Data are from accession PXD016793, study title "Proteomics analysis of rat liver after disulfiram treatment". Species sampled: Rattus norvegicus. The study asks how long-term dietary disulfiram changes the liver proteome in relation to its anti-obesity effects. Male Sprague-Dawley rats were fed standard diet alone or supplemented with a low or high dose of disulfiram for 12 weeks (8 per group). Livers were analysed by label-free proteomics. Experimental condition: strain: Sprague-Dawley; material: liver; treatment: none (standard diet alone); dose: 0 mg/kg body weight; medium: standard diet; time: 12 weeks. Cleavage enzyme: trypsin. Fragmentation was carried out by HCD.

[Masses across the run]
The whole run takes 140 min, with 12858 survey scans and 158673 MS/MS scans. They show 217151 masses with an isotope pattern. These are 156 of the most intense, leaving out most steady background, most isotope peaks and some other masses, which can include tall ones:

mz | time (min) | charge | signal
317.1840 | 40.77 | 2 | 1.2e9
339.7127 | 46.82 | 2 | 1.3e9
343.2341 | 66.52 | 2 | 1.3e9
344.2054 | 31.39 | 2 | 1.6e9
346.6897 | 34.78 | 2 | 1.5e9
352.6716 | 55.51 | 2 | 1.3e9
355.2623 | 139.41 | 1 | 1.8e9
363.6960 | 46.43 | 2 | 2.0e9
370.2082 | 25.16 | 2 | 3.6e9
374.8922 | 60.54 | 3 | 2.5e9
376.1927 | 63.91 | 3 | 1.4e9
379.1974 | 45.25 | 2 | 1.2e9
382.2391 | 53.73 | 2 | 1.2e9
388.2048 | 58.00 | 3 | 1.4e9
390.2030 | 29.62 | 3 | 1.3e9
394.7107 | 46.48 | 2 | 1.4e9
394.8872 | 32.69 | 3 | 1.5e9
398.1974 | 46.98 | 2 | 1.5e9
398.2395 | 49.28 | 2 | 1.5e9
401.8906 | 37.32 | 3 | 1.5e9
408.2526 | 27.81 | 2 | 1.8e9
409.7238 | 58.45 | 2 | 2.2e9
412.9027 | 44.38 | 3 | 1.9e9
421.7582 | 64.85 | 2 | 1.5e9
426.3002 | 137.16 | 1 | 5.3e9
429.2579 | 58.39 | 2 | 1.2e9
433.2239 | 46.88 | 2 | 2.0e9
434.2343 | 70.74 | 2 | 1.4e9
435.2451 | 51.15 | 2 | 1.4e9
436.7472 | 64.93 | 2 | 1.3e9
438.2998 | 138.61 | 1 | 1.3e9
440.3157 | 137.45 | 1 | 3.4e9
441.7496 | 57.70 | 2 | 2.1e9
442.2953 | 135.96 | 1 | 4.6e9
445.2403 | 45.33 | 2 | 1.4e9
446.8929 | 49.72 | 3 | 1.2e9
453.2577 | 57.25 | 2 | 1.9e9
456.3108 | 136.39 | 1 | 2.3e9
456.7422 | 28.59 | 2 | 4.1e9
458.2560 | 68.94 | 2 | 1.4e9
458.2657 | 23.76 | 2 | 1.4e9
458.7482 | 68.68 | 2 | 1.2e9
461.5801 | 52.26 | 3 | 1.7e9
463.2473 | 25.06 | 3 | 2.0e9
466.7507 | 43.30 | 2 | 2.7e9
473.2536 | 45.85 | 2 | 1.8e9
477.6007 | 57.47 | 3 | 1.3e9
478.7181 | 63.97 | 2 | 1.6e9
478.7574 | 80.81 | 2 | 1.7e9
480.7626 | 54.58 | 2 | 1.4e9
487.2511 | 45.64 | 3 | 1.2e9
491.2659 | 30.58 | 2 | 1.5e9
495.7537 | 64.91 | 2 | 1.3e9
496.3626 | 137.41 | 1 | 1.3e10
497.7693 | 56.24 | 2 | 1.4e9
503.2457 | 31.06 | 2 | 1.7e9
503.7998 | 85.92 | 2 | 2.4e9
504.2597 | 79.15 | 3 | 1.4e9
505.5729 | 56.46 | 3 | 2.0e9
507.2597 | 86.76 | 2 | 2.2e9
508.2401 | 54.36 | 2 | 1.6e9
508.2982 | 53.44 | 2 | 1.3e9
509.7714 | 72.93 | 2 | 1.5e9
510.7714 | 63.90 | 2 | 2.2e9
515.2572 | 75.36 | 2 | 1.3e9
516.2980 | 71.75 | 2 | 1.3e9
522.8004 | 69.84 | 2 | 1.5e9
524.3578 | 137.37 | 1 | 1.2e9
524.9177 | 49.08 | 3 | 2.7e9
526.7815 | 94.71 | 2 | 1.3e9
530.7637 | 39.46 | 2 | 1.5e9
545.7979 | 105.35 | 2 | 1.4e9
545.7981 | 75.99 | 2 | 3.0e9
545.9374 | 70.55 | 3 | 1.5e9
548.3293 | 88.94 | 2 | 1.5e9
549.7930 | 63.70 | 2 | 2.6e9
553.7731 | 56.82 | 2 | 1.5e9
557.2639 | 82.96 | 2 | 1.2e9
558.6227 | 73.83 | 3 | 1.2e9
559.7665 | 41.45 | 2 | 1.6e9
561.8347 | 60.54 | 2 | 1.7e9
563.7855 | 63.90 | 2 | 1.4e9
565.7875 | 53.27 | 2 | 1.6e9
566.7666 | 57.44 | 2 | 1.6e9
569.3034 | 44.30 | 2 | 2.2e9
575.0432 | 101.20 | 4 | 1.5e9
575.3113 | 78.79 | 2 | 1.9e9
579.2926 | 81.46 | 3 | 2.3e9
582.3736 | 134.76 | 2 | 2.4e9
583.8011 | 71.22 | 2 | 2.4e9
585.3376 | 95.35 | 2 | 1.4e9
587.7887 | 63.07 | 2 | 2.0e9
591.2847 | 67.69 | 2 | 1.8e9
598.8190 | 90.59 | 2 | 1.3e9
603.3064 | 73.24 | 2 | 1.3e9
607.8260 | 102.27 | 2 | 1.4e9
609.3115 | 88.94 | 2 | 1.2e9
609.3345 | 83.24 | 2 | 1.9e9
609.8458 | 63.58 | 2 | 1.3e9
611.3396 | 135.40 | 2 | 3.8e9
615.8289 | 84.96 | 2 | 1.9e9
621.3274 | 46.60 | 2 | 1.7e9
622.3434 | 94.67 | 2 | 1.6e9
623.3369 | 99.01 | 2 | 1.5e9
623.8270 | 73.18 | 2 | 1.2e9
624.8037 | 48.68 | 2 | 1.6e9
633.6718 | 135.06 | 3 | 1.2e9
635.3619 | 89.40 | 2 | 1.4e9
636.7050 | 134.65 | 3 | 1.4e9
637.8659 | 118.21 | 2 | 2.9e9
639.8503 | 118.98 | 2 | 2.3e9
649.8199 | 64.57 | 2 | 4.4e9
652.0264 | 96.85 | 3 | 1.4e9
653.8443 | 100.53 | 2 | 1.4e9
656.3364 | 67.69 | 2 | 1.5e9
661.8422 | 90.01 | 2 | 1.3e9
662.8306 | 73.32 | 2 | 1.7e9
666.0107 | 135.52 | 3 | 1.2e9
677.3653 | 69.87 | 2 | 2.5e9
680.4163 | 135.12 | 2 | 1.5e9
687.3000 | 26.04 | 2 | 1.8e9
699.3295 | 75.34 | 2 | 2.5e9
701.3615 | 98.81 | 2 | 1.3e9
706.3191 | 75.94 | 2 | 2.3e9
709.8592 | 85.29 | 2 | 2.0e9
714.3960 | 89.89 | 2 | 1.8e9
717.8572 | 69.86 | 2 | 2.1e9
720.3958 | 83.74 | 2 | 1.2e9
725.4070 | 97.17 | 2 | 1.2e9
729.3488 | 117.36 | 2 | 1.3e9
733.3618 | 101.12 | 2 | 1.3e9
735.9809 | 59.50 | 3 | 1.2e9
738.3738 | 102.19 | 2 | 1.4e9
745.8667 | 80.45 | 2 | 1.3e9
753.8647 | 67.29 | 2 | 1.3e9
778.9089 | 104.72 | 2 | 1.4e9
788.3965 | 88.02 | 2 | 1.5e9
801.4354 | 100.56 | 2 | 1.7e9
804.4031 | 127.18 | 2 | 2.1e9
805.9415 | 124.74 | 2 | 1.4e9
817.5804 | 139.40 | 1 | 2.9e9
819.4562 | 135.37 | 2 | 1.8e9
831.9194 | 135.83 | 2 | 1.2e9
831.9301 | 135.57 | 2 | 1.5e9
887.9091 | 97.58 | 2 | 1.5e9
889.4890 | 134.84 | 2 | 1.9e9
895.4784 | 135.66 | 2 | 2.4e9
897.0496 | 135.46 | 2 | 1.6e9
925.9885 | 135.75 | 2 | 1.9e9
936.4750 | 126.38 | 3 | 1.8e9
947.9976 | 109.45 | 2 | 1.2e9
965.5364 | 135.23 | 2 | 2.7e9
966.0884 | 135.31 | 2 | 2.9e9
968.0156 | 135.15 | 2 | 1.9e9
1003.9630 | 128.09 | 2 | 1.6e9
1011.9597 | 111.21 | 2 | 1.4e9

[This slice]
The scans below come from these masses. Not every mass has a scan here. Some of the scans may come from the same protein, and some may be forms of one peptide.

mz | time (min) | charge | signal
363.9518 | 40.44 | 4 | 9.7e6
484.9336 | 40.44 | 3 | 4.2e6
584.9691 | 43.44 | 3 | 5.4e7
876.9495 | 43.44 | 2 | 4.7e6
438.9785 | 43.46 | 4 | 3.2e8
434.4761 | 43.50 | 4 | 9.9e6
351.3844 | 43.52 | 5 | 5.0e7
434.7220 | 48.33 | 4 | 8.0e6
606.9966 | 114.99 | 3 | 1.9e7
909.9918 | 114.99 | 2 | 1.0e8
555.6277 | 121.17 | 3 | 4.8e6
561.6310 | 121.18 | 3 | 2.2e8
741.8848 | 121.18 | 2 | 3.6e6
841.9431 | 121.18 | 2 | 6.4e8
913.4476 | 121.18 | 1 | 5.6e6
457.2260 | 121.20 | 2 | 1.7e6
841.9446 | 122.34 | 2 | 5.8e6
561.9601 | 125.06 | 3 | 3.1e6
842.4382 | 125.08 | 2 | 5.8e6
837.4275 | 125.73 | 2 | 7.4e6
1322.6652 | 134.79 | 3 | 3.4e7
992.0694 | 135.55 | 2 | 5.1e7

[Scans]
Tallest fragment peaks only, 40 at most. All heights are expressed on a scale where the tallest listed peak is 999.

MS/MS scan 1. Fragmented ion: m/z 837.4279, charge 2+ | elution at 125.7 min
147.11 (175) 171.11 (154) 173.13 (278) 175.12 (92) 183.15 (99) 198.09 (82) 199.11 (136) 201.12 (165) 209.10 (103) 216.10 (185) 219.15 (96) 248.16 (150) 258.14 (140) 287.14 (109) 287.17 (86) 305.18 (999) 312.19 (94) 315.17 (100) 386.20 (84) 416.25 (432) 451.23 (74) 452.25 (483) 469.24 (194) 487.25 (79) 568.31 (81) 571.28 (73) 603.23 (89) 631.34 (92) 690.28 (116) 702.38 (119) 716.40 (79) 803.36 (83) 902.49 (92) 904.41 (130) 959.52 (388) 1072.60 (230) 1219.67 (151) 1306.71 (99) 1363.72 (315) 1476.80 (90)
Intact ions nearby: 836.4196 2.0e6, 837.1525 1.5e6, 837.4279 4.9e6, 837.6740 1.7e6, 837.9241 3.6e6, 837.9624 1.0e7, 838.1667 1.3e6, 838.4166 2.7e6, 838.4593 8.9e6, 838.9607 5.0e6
Call: TVNTAVALTLSC(triox)FGTK - probable, 85%; or another sequence or form - outside chance, 15%
Protein: Arginase-1 (Arg1, P07824)
Matched peaks: 147.11 [y1+], 171.11 [internal-AV], 173.13 [a2+], 198.09 [internal-NT-H2O], 201.12 [b2+], 216.10 [internal-NT], 248.16 [y2+], 287.14 [internal-NTA], 287.17 [a3+], 305.18 [y3+], 315.17 [b3+], 386.20 [internal-VNTA], 452.25 [y4+], 469.24 [b5-H2O+], 487.25 [b5+], 568.31 [b6-H2O+], 690.28 [y6+], 803.36 [y7+], 904.41 [y8+]

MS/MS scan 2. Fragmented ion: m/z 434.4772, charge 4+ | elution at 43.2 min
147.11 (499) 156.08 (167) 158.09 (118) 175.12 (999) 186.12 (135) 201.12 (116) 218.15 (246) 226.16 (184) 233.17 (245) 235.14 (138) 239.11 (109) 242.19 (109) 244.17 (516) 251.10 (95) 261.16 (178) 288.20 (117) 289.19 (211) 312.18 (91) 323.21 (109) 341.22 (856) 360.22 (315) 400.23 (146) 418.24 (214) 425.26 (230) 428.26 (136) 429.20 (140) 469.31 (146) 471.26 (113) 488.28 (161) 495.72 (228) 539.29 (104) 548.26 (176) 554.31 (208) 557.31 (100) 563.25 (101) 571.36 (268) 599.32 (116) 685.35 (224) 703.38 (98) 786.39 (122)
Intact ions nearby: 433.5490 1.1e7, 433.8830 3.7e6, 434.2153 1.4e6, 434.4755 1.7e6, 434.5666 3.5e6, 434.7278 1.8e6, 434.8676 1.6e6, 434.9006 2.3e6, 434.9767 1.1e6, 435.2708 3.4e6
Call: (pyro)-EGNHKPETDYLKPPK - outside chance, 35%; or another sequence or form - favoured, 65%
Protein: Arginase-1 (Arg1, P07824), if the peptide is right
Matched peaks: 147.11 [y1+], 226.16 [y2-H2O+], 244.17 [y2+], 323.21 [y3-H2O+], 341.22 [y3+], 429.20 [b8-H2O++], 469.31 [y4+], 495.72 [b9++], 548.26 [b5+]

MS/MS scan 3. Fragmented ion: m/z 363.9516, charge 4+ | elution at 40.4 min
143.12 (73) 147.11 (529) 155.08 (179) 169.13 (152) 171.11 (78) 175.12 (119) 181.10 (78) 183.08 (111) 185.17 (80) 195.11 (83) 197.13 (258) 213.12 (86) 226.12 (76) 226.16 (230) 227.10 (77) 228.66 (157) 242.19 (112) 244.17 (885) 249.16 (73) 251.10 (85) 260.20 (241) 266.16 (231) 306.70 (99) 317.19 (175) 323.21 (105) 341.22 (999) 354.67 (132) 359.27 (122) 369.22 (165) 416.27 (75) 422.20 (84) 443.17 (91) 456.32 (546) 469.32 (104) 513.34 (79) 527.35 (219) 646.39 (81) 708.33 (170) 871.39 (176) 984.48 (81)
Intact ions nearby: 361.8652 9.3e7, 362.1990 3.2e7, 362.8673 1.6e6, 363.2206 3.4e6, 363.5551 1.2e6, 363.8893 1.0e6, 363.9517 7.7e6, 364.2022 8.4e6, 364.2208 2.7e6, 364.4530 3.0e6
Call: HKPETDYLKPPK - secure, 99%
Protein: Arginase-1 (Arg1, P07824)
Matched peaks: 147.11 [y1+], 171.11 [y3++], 195.11 [internal-PP], 226.16 [y2-H2O+], 227.10 [internal-PE], 242.19 [internal-LK], 244.17 [y2+], 249.16 [y6+++], 266.16 [b2+], 323.21 [y3-H2O+], 341.22 [y3+], 354.67 [b6++], 443.17 [internal-PETD], 469.32 [y4+], 708.33 [b6+], 871.39 [b7+], 984.48 [b8+]

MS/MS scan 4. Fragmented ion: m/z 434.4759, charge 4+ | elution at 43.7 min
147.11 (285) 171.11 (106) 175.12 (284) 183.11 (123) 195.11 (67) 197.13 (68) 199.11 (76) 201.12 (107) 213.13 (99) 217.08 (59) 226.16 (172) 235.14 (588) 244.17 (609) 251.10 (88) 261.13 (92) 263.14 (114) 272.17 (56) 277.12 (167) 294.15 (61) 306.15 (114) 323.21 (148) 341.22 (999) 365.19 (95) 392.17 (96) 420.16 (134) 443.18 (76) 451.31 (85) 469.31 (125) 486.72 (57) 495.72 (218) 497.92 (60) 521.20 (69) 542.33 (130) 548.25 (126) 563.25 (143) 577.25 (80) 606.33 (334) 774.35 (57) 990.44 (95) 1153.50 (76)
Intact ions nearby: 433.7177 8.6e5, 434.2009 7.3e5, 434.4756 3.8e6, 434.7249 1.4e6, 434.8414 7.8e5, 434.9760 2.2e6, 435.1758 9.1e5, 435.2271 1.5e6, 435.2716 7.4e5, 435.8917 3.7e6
Compared with scan 3, the neutral mass is about 282.10 Da heavier. Recurring here: that scan's y1+, y2+, y3+, y3++ and y4+. Shifted by that mass, divided by the ion's charge: that scan's b2+ to 548.25 (b5+ here), b6+ to 990.44 (b9+ here), b6++ to 495.72 (b9++ here), b7+ to 1153.50 (b10+ here).
Call: (pyro)-EGNHKPETDYLKPPK - favoured, 70%; or another sequence or form - outside chance, 30%
Protein: Arginase-1 (Arg1, P07824), if the peptide is right
Matched peaks: 147.11 [y1+], 171.11 [y3++], 195.11 [internal-PP], 217.08 [internal-TD], 226.16 [y2-H2O+], 244.17 [y2+], 323.21 [y3-H2O+], 341.22 [y3+], 420.16 [b4+], 469.31 [y4+], 486.72 [b9-H2O++], 495.72 [b9++], 497.92 [b13+++], 548.25 [b5+], 577.25 [b10++], 774.35 [b7+], 990.44 [b9+], 1153.50 [b10+]

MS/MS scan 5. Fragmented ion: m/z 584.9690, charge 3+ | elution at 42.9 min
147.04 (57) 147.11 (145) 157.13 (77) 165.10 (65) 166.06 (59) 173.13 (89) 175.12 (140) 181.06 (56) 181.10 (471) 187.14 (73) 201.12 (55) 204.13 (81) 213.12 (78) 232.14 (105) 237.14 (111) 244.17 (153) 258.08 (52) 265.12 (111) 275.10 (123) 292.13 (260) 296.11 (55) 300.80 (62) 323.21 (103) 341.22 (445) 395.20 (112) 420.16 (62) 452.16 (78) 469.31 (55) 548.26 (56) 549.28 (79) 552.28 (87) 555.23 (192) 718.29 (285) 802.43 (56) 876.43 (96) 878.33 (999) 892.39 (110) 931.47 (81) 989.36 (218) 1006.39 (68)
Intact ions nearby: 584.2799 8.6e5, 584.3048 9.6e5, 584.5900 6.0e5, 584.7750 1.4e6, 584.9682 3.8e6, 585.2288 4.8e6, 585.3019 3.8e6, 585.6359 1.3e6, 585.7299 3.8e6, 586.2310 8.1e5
Against scan 3, the neutral mass is about 300.11 Da heavier. The peaks in common include scan 3's y1+, y2+, y3+ and y4+.
Call: EGNHKPETDYLKPPK - probable, 90%
Protein: Arginase-1 (Arg1, P07824)
Matched peaks: 147.11 [y1+], 244.17 [y2+], 323.21 [y3-H2O+], 341.22 [y3+], 420.16 [b4-H2O+], 469.31 [y4+], 548.26 [b5-H2O+]
Probable second peptide in the scan: YQC(cam)YC(cam)YGR (2+, m/z 585.23): 175.12 [y1+], 232.14 [y2+], 292.13 [b2+], 395.20 [y3+], 452.16 [b3+], 555.23 [y4+], 718.29 [y5+], 878.33 [y6+], 1006.39 [y7+]

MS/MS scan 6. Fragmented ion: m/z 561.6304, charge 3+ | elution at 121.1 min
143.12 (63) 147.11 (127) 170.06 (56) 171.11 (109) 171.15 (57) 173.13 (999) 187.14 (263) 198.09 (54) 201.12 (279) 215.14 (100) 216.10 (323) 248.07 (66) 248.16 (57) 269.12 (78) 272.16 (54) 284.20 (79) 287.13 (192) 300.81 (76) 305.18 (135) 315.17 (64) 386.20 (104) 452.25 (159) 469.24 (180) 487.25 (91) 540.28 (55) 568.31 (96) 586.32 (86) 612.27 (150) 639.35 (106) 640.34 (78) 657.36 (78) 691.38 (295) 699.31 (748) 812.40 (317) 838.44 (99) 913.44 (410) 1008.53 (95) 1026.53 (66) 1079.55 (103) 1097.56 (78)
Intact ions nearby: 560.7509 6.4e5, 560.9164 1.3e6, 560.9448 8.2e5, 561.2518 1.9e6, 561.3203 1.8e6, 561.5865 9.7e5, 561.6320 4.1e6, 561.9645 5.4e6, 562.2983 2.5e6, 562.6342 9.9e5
Against scan 1, this peptide measures about 9.03 Da heavier. Recurring here: that scan's b2+, b3+, b5+, y1+, y2+, y3+ and y4+. Moved by the same mass: that scan's y6+ to 699.31, y7+ to 812.40, y8+ to 913.44.
Call: TVNTAVALTLSC(cam)FGTK - secure, 99%
Protein: Arginase-1 (Arg1, P07824)
Matched peaks: 143.12 [internal-AV-CO], 147.11 [y1+], 171.11 [internal-AV], 173.13 [a2+], 187.14 [internal-LT-CO], 198.09 [internal-NT-H2O], 201.12 [b2+], 215.14 [internal-LT], 216.10 [internal-NT], 248.07 [internal-SC(cam)], 248.16 [y2+], 269.12 [internal-NTA-H2O], 272.16 [internal-TAV], 284.20 [internal-VAL], 287.13 [internal-NTA], 305.18 [y3+], 315.17 [b3+], 386.20 [internal-VNTA], 452.25 [y4+], 469.24 [b5-H2O+], 487.25 [b5+], 540.28 [y10-H2O++], 568.31 [b6-H2O+], 586.32 [b6+], 639.35 [b7-H2O+], 657.36 [b7+], 699.31 [y6+], 812.40 [y7+], 913.44 [y8+], 1026.53 [y9+], 1079.55 [y10-H2O+], 1097.56 [y10+]

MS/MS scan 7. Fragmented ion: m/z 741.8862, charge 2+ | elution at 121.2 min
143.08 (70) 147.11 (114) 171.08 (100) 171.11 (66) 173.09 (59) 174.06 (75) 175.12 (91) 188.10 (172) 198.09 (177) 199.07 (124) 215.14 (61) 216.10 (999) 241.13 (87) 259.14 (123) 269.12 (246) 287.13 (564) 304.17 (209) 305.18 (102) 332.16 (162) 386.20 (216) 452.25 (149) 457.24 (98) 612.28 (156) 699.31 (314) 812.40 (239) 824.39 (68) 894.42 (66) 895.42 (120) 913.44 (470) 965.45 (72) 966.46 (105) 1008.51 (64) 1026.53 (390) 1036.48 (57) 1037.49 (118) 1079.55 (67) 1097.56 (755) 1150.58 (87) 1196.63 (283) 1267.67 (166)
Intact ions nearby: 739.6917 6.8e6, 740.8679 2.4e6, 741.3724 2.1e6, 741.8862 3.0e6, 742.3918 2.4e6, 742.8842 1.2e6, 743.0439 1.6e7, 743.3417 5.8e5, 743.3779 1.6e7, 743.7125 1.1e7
Compared with scan 6, the neutral mass is about 200.11 Da lighter. The two peak together, so the shorter may have broken off the longer in the ion source. Shared peaks include that scan's y1+, y3+, y4+, y6+, y7+, y8+, y9+ and y10+. Moved by the same mass: scan 6's b5+ to 287.13 (b3+ here), b6+ to 386.20 (b4+ here), b7+ to 457.24 (b5+ here).
Call: NTAVALTLSC(cam)FGTK - secure, 99%
Protein: Arginase-1 (Arg1, P07824)
Matched peaks: 147.11 [y1+], 171.11 [internal-AV], 173.09 [internal-TA], 188.10 [a2+], 198.09 [b2-H2O+], 199.07 [b2-NH3+], 215.14 [internal-LT], 216.10 [b2+], 259.14 [a3+], 269.12 [b3-H2O+], 287.13 [b3+], 305.18 [y3+], 386.20 [b4+], 452.25 [y4+], 457.24 [b5+], 612.28 [y5+], 699.31 [y6+], 812.40 [y7+], 895.42 [y8-H2O+], 913.44 [y8+], 1008.51 [y9-H2O+], 1026.53 [y9+], 1079.55 [y10-H2O+], 1097.56 [y10+], 1196.63 [y11+], 1267.67 [y12+]

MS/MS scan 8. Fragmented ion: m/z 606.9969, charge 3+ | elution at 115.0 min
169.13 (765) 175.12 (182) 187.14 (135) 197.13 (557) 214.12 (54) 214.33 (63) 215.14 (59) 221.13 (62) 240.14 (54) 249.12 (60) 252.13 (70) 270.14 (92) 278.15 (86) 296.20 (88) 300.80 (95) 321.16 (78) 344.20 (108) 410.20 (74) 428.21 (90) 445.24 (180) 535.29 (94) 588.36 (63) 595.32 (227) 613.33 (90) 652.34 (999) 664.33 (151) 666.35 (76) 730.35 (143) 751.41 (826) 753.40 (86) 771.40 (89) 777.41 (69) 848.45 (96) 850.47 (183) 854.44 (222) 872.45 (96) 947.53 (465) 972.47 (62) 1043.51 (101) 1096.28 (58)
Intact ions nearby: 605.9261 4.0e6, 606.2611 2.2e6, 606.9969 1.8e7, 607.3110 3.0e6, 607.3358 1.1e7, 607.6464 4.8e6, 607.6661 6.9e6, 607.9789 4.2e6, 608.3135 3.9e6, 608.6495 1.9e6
Call: PVFTPATGTPVVGGLSYR - secure, 99%
Protein: Arginase-1 (Arg1, P07824)
Matched peaks: 169.13 [a2+], 175.12 [y1+], 197.13 [b2+], 214.12 [internal-VGG], 221.13 [internal-FT-CO], 249.12 [internal-FT], 252.13 [internal-TPA-H2O], 270.14 [internal-TPA], 296.20 [internal-PVV], 321.16 [y2-NH3+], 344.20 [b3+], 428.21 [internal-PATGT], 445.24 [b4+], 595.32 [y5+], 613.33 [b6+], 652.34 [y6+], 751.41 [y7+], 753.40 [b8-H2O+], 771.40 [b8+], 850.47 [y8+], 854.44 [b9-H2O+], 872.45 [b9+], 947.53 [y9+]

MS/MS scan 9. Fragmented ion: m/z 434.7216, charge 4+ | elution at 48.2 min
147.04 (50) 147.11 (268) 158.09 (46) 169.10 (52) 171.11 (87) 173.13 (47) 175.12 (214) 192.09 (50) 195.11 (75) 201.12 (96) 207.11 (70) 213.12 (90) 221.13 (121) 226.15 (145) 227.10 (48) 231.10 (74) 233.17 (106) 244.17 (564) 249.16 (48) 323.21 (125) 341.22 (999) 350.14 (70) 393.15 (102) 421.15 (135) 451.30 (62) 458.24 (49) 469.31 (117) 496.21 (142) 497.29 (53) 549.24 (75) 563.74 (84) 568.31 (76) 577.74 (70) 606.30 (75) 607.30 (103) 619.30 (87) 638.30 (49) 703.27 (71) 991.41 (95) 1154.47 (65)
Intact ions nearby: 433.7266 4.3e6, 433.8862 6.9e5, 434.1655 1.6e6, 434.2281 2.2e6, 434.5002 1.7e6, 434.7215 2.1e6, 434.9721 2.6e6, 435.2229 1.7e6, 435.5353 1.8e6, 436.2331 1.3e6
Compared with scan 5, the neutral mass is about 17.03 Da lighter. Shared peaks include that scan's y1+, y2+, y3+ and y4+.
Call: EGN(-nh3)HKPETDYLKPPK - favoured, 70%; or another sequence or form - outside chance, 30%
Protein: Arginase-1 (Arg1, P07824), if the peptide is right
Matched peaks: 147.11 [y1+], 171.11 [y3++], 195.11 [internal-PP], 226.15 [y2-H2O+], 227.10 [internal-PE], 231.10 [internal-ET], 244.17 [y2+], 249.16 [y6+++], 323.21 [y3-H2O+], 341.22 [y3+], 393.15 [a4+], 421.15 [b4+], 451.30 [y4-H2O+], 469.31 [y4+], 496.21 [b9++], 549.24 [b5+], 577.74 [b10++], 991.41 [b9+], 1154.47 [b10+]

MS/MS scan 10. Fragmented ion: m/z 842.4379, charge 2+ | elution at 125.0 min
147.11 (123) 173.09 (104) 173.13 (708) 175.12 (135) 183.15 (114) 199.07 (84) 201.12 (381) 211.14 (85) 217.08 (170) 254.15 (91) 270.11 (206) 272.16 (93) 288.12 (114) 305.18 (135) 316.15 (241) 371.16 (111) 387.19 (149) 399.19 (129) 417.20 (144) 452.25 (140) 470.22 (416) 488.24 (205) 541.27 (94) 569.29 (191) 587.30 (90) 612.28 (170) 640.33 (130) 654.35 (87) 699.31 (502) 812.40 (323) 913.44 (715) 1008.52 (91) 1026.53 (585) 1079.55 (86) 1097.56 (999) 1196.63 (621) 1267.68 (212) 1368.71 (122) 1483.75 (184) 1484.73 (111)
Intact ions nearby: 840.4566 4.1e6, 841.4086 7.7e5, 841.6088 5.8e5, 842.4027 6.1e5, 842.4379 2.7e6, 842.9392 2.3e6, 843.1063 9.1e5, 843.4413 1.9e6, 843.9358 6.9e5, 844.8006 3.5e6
Compared with scan 6, the neutral mass is about 0.99 Da heavier. Recurring here: that scan's y1+, y3+, y4+, y6+, y7+, y8+, y9+ and y10+. Shifted by that mass: that scan's b3+ to 316.15, b5+ to 488.24, b6+ to 587.30.
Call: TVN(deam)TAVALTLSC(cam)FGTK - secure, 99%
Protein: Arginase-1 (Arg1, P07824)
Matched peaks: 147.11 [y1+], 173.09 [internal-TA], 173.13 [a2+], 199.07 [internal-N(deam)T-H2O], 201.12 [b2+], 217.08 [internal-N(deam)T], 254.15 [internal-TAV-H2O], 270.11 [internal-N(deam)TA-H2O], 272.16 [internal-TAV], 288.12 [internal-N(deam)TA], 305.18 [y3+], 316.15 [b3+], 387.19 [internal-VN(deam)TA], 399.19 [b4-H2O+], 417.20 [b4+], 452.25 [y4+], 470.22 [b5-H2O+], 488.24 [b5+], 569.29 [b6-H2O+], 587.30 [b6+], 612.28 [y5+], 640.33 [b7-H2O+], 699.31 [y6+], 812.40 [y7+], 913.44 [y8+], 1008.52 [y9-H2O+], 1026.53 [y9+], 1079.55 [y10-H2O+], 1097.56 [y10+], 1196.63 [y11+], 1267.68 [y12+], 1368.71 [y13+], 1483.75 [y14+]

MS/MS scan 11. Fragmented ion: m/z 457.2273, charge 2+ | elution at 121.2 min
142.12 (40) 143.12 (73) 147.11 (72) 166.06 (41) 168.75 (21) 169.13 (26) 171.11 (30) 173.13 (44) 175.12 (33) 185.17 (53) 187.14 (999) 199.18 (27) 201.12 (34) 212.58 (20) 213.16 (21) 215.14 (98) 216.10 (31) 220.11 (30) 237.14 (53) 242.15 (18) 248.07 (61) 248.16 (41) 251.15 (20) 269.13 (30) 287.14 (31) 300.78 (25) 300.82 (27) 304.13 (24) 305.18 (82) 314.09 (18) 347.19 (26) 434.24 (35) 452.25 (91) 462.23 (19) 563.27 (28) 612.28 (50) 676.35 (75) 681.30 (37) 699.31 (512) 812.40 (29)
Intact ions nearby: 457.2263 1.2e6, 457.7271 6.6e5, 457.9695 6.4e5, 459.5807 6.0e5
Against scan 7, this peptide measures about 569.32 Da lighter. The two peak together, so the shorter may have broken off the longer in the ion source. Recurring here: scan 7's y1+, y3+, y4+, y5+, y6+ and y7+.
Call: TLSC(cam)FGTK - secure, 99%
Protein: Arginase-1 (Arg1, P07824)
Matched peaks: 147.11 [y1+], 173.13 [internal-LS-CO], 187.14 [a2+], 201.12 [internal-LS], 215.14 [b2+], 248.07 [internal-SC(cam)], 248.16 [y2+], 305.18 [y3+], 434.24 [y4-H2O+], 452.25 [y4+], 612.28 [y5+], 681.30 [y6-H2O+], 699.31 [y6+], 812.40 [y7+]

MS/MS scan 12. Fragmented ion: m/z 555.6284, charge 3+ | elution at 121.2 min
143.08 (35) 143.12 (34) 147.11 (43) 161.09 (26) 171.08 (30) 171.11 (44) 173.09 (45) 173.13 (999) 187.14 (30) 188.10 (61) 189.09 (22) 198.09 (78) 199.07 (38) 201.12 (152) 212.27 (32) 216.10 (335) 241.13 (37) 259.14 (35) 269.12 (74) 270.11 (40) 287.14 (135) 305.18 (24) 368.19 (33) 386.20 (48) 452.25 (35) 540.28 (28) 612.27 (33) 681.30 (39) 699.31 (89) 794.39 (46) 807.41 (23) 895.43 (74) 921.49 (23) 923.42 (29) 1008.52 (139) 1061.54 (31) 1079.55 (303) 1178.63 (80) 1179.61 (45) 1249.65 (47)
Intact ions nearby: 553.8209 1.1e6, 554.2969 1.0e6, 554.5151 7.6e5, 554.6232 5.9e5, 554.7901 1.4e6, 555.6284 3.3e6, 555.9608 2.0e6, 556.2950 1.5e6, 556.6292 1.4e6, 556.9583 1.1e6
Against scan 6, the neutral mass is about 18.01 Da lighter. Shared peaks include that scan's b2+, y1+, y3+, y4+ and y6+. Moved by the same mass: that scan's y8+ to 895.43, y9+ to 1008.52, y10+ to 1079.55.
Call: TVNTAVALT(-h2o)LSC(cam)FGTK - uncertain, 55%; or TVNTAVALTLS(-h2o)C(cam)FGTK - outside chance, 15%; or another sequence or form - outside chance, 30%
Protein: Arginase-1 (Arg1, P07824), if the peptide is right
Matched peaks (first sequence): 143.12 [internal-AV-CO], 147.11 [y1+], 171.11 [internal-AV], 173.09 [internal-TA], 173.13 [a2+], 188.10 [internal-NT-CO], 198.09 [internal-NT-H2O], 201.12 [b2+], 216.10 [internal-NT], 269.12 [internal-NTA-H2O], 287.14 [internal-NTA], 305.18 [y3+], 386.20 [internal-VNTA], 452.25 [y4+], 540.28 [y10++], 612.27 [y5+], 681.30 [y6-H2O+], 699.31 [y6+], 794.39 [y7-H2O+], 895.43 [y8+], 1008.52 [y9+], 1061.54 [y10-H2O+], 1079.55 [y10+], 1178.63 [y11+], 1249.65 [y12+]

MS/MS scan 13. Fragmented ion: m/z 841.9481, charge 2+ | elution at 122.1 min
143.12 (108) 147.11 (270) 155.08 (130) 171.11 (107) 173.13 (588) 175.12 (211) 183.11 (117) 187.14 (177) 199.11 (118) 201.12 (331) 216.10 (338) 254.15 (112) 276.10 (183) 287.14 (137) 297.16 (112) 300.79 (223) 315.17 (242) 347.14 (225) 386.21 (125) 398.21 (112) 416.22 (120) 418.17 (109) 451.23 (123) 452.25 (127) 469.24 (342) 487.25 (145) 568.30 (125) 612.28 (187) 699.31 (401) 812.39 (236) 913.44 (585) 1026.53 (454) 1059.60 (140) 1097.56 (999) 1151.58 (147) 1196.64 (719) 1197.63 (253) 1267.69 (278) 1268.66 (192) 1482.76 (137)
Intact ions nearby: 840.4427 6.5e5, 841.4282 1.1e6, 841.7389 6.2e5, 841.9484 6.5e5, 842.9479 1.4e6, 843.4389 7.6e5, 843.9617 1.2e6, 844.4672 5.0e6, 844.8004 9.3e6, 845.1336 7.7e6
The same neutral mass as scan 6, in a different charge state. Recurring here: that scan's b5+, y1+, y4+, y6+, y7+, y8+, y9+ and y10+.
Call: TVNTAVALTLSC(cam)FGTK - probable, 90%
Protein: Arginase-1 (Arg1, P07824)
Matched peaks: 143.12 [internal-AV-CO], 147.11 [y1+], 171.11 [internal-AV], 173.13 [a2+], 183.11 [b2-H2O+], 201.12 [b2+], 216.10 [internal-NT], 287.14 [internal-NTA], 297.16 [b3-H2O+], 315.17 [b3+], 386.21 [internal-VNTA], 398.21 [b4-H2O+], 416.22 [b4+], 452.25 [y4+], 469.24 [b5-H2O+], 487.25 [b5+], 568.30 [b6-H2O+], 612.28 [y5+], 699.31 [y6+], 812.39 [y7+], 913.44 [y8+], 1026.53 [y9+], 1097.56 [y10+], 1196.64 [y11+], 1267.69 [y12+], 1482.76 [y14+]

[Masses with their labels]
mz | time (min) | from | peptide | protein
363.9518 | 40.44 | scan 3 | HKPETDYLKPPK | Arg1
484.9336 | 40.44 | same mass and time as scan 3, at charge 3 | HKPETDYLKPPK | Arg1
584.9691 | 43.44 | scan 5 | EGNHKPETDYLKPPK | Arg1
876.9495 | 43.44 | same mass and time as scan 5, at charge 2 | EGNHKPETDYLKPPK | Arg1
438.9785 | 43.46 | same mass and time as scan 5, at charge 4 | EGNHKPETDYLKPPK | Arg1
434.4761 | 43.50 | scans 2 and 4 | (pyro)-EGNHKPETDYLKPPK (uncertain) | Arg1, if the peptide is right
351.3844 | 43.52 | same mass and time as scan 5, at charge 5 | EGNHKPETDYLKPPK | Arg1
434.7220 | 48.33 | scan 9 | EGN(-nh3)HKPETDYLKPPK (uncertain) | Arg1, if the peptide is right
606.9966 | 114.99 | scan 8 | PVFTPATGTPVVGGLSYR | Arg1
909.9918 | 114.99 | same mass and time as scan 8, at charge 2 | PVFTPATGTPVVGGLSYR | Arg1
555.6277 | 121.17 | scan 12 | TVNTAVALT(-h2o)LSC(cam)FGTK (uncertain) | Arg1, if the peptide is right
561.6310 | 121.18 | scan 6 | TVNTAVALTLSC(cam)FGTK | Arg1
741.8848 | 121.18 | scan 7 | NTAVALTLSC(cam)FGTK | Arg1
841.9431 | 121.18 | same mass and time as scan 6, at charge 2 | TVNTAVALTLSC(cam)FGTK | Arg1
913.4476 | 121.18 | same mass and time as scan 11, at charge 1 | TLSC(cam)FGTK | Arg1
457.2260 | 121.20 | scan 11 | TLSC(cam)FGTK | Arg1
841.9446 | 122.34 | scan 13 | TVNTAVALTLSC(cam)FGTK | Arg1
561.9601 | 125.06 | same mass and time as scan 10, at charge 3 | TVN(deam)TAVALTLSC(cam)FGTK | Arg1
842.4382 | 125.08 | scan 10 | TVN(deam)TAVALTLSC(cam)FGTK | Arg1
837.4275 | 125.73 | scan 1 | TVNTAVALTLSC(triox)FGTK | Arg1
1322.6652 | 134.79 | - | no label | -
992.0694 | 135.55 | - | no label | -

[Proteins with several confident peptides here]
- Scans 1, 3, 5, 6, 7, 8, 10, 11 and 13: 6 peptides of Arginase-1 (Arg1, P07824). These scans cover residues 238-255, 292-307 and 309-323 of its 323 residues. Scans 2, 4, 9 and 12 may belong here too.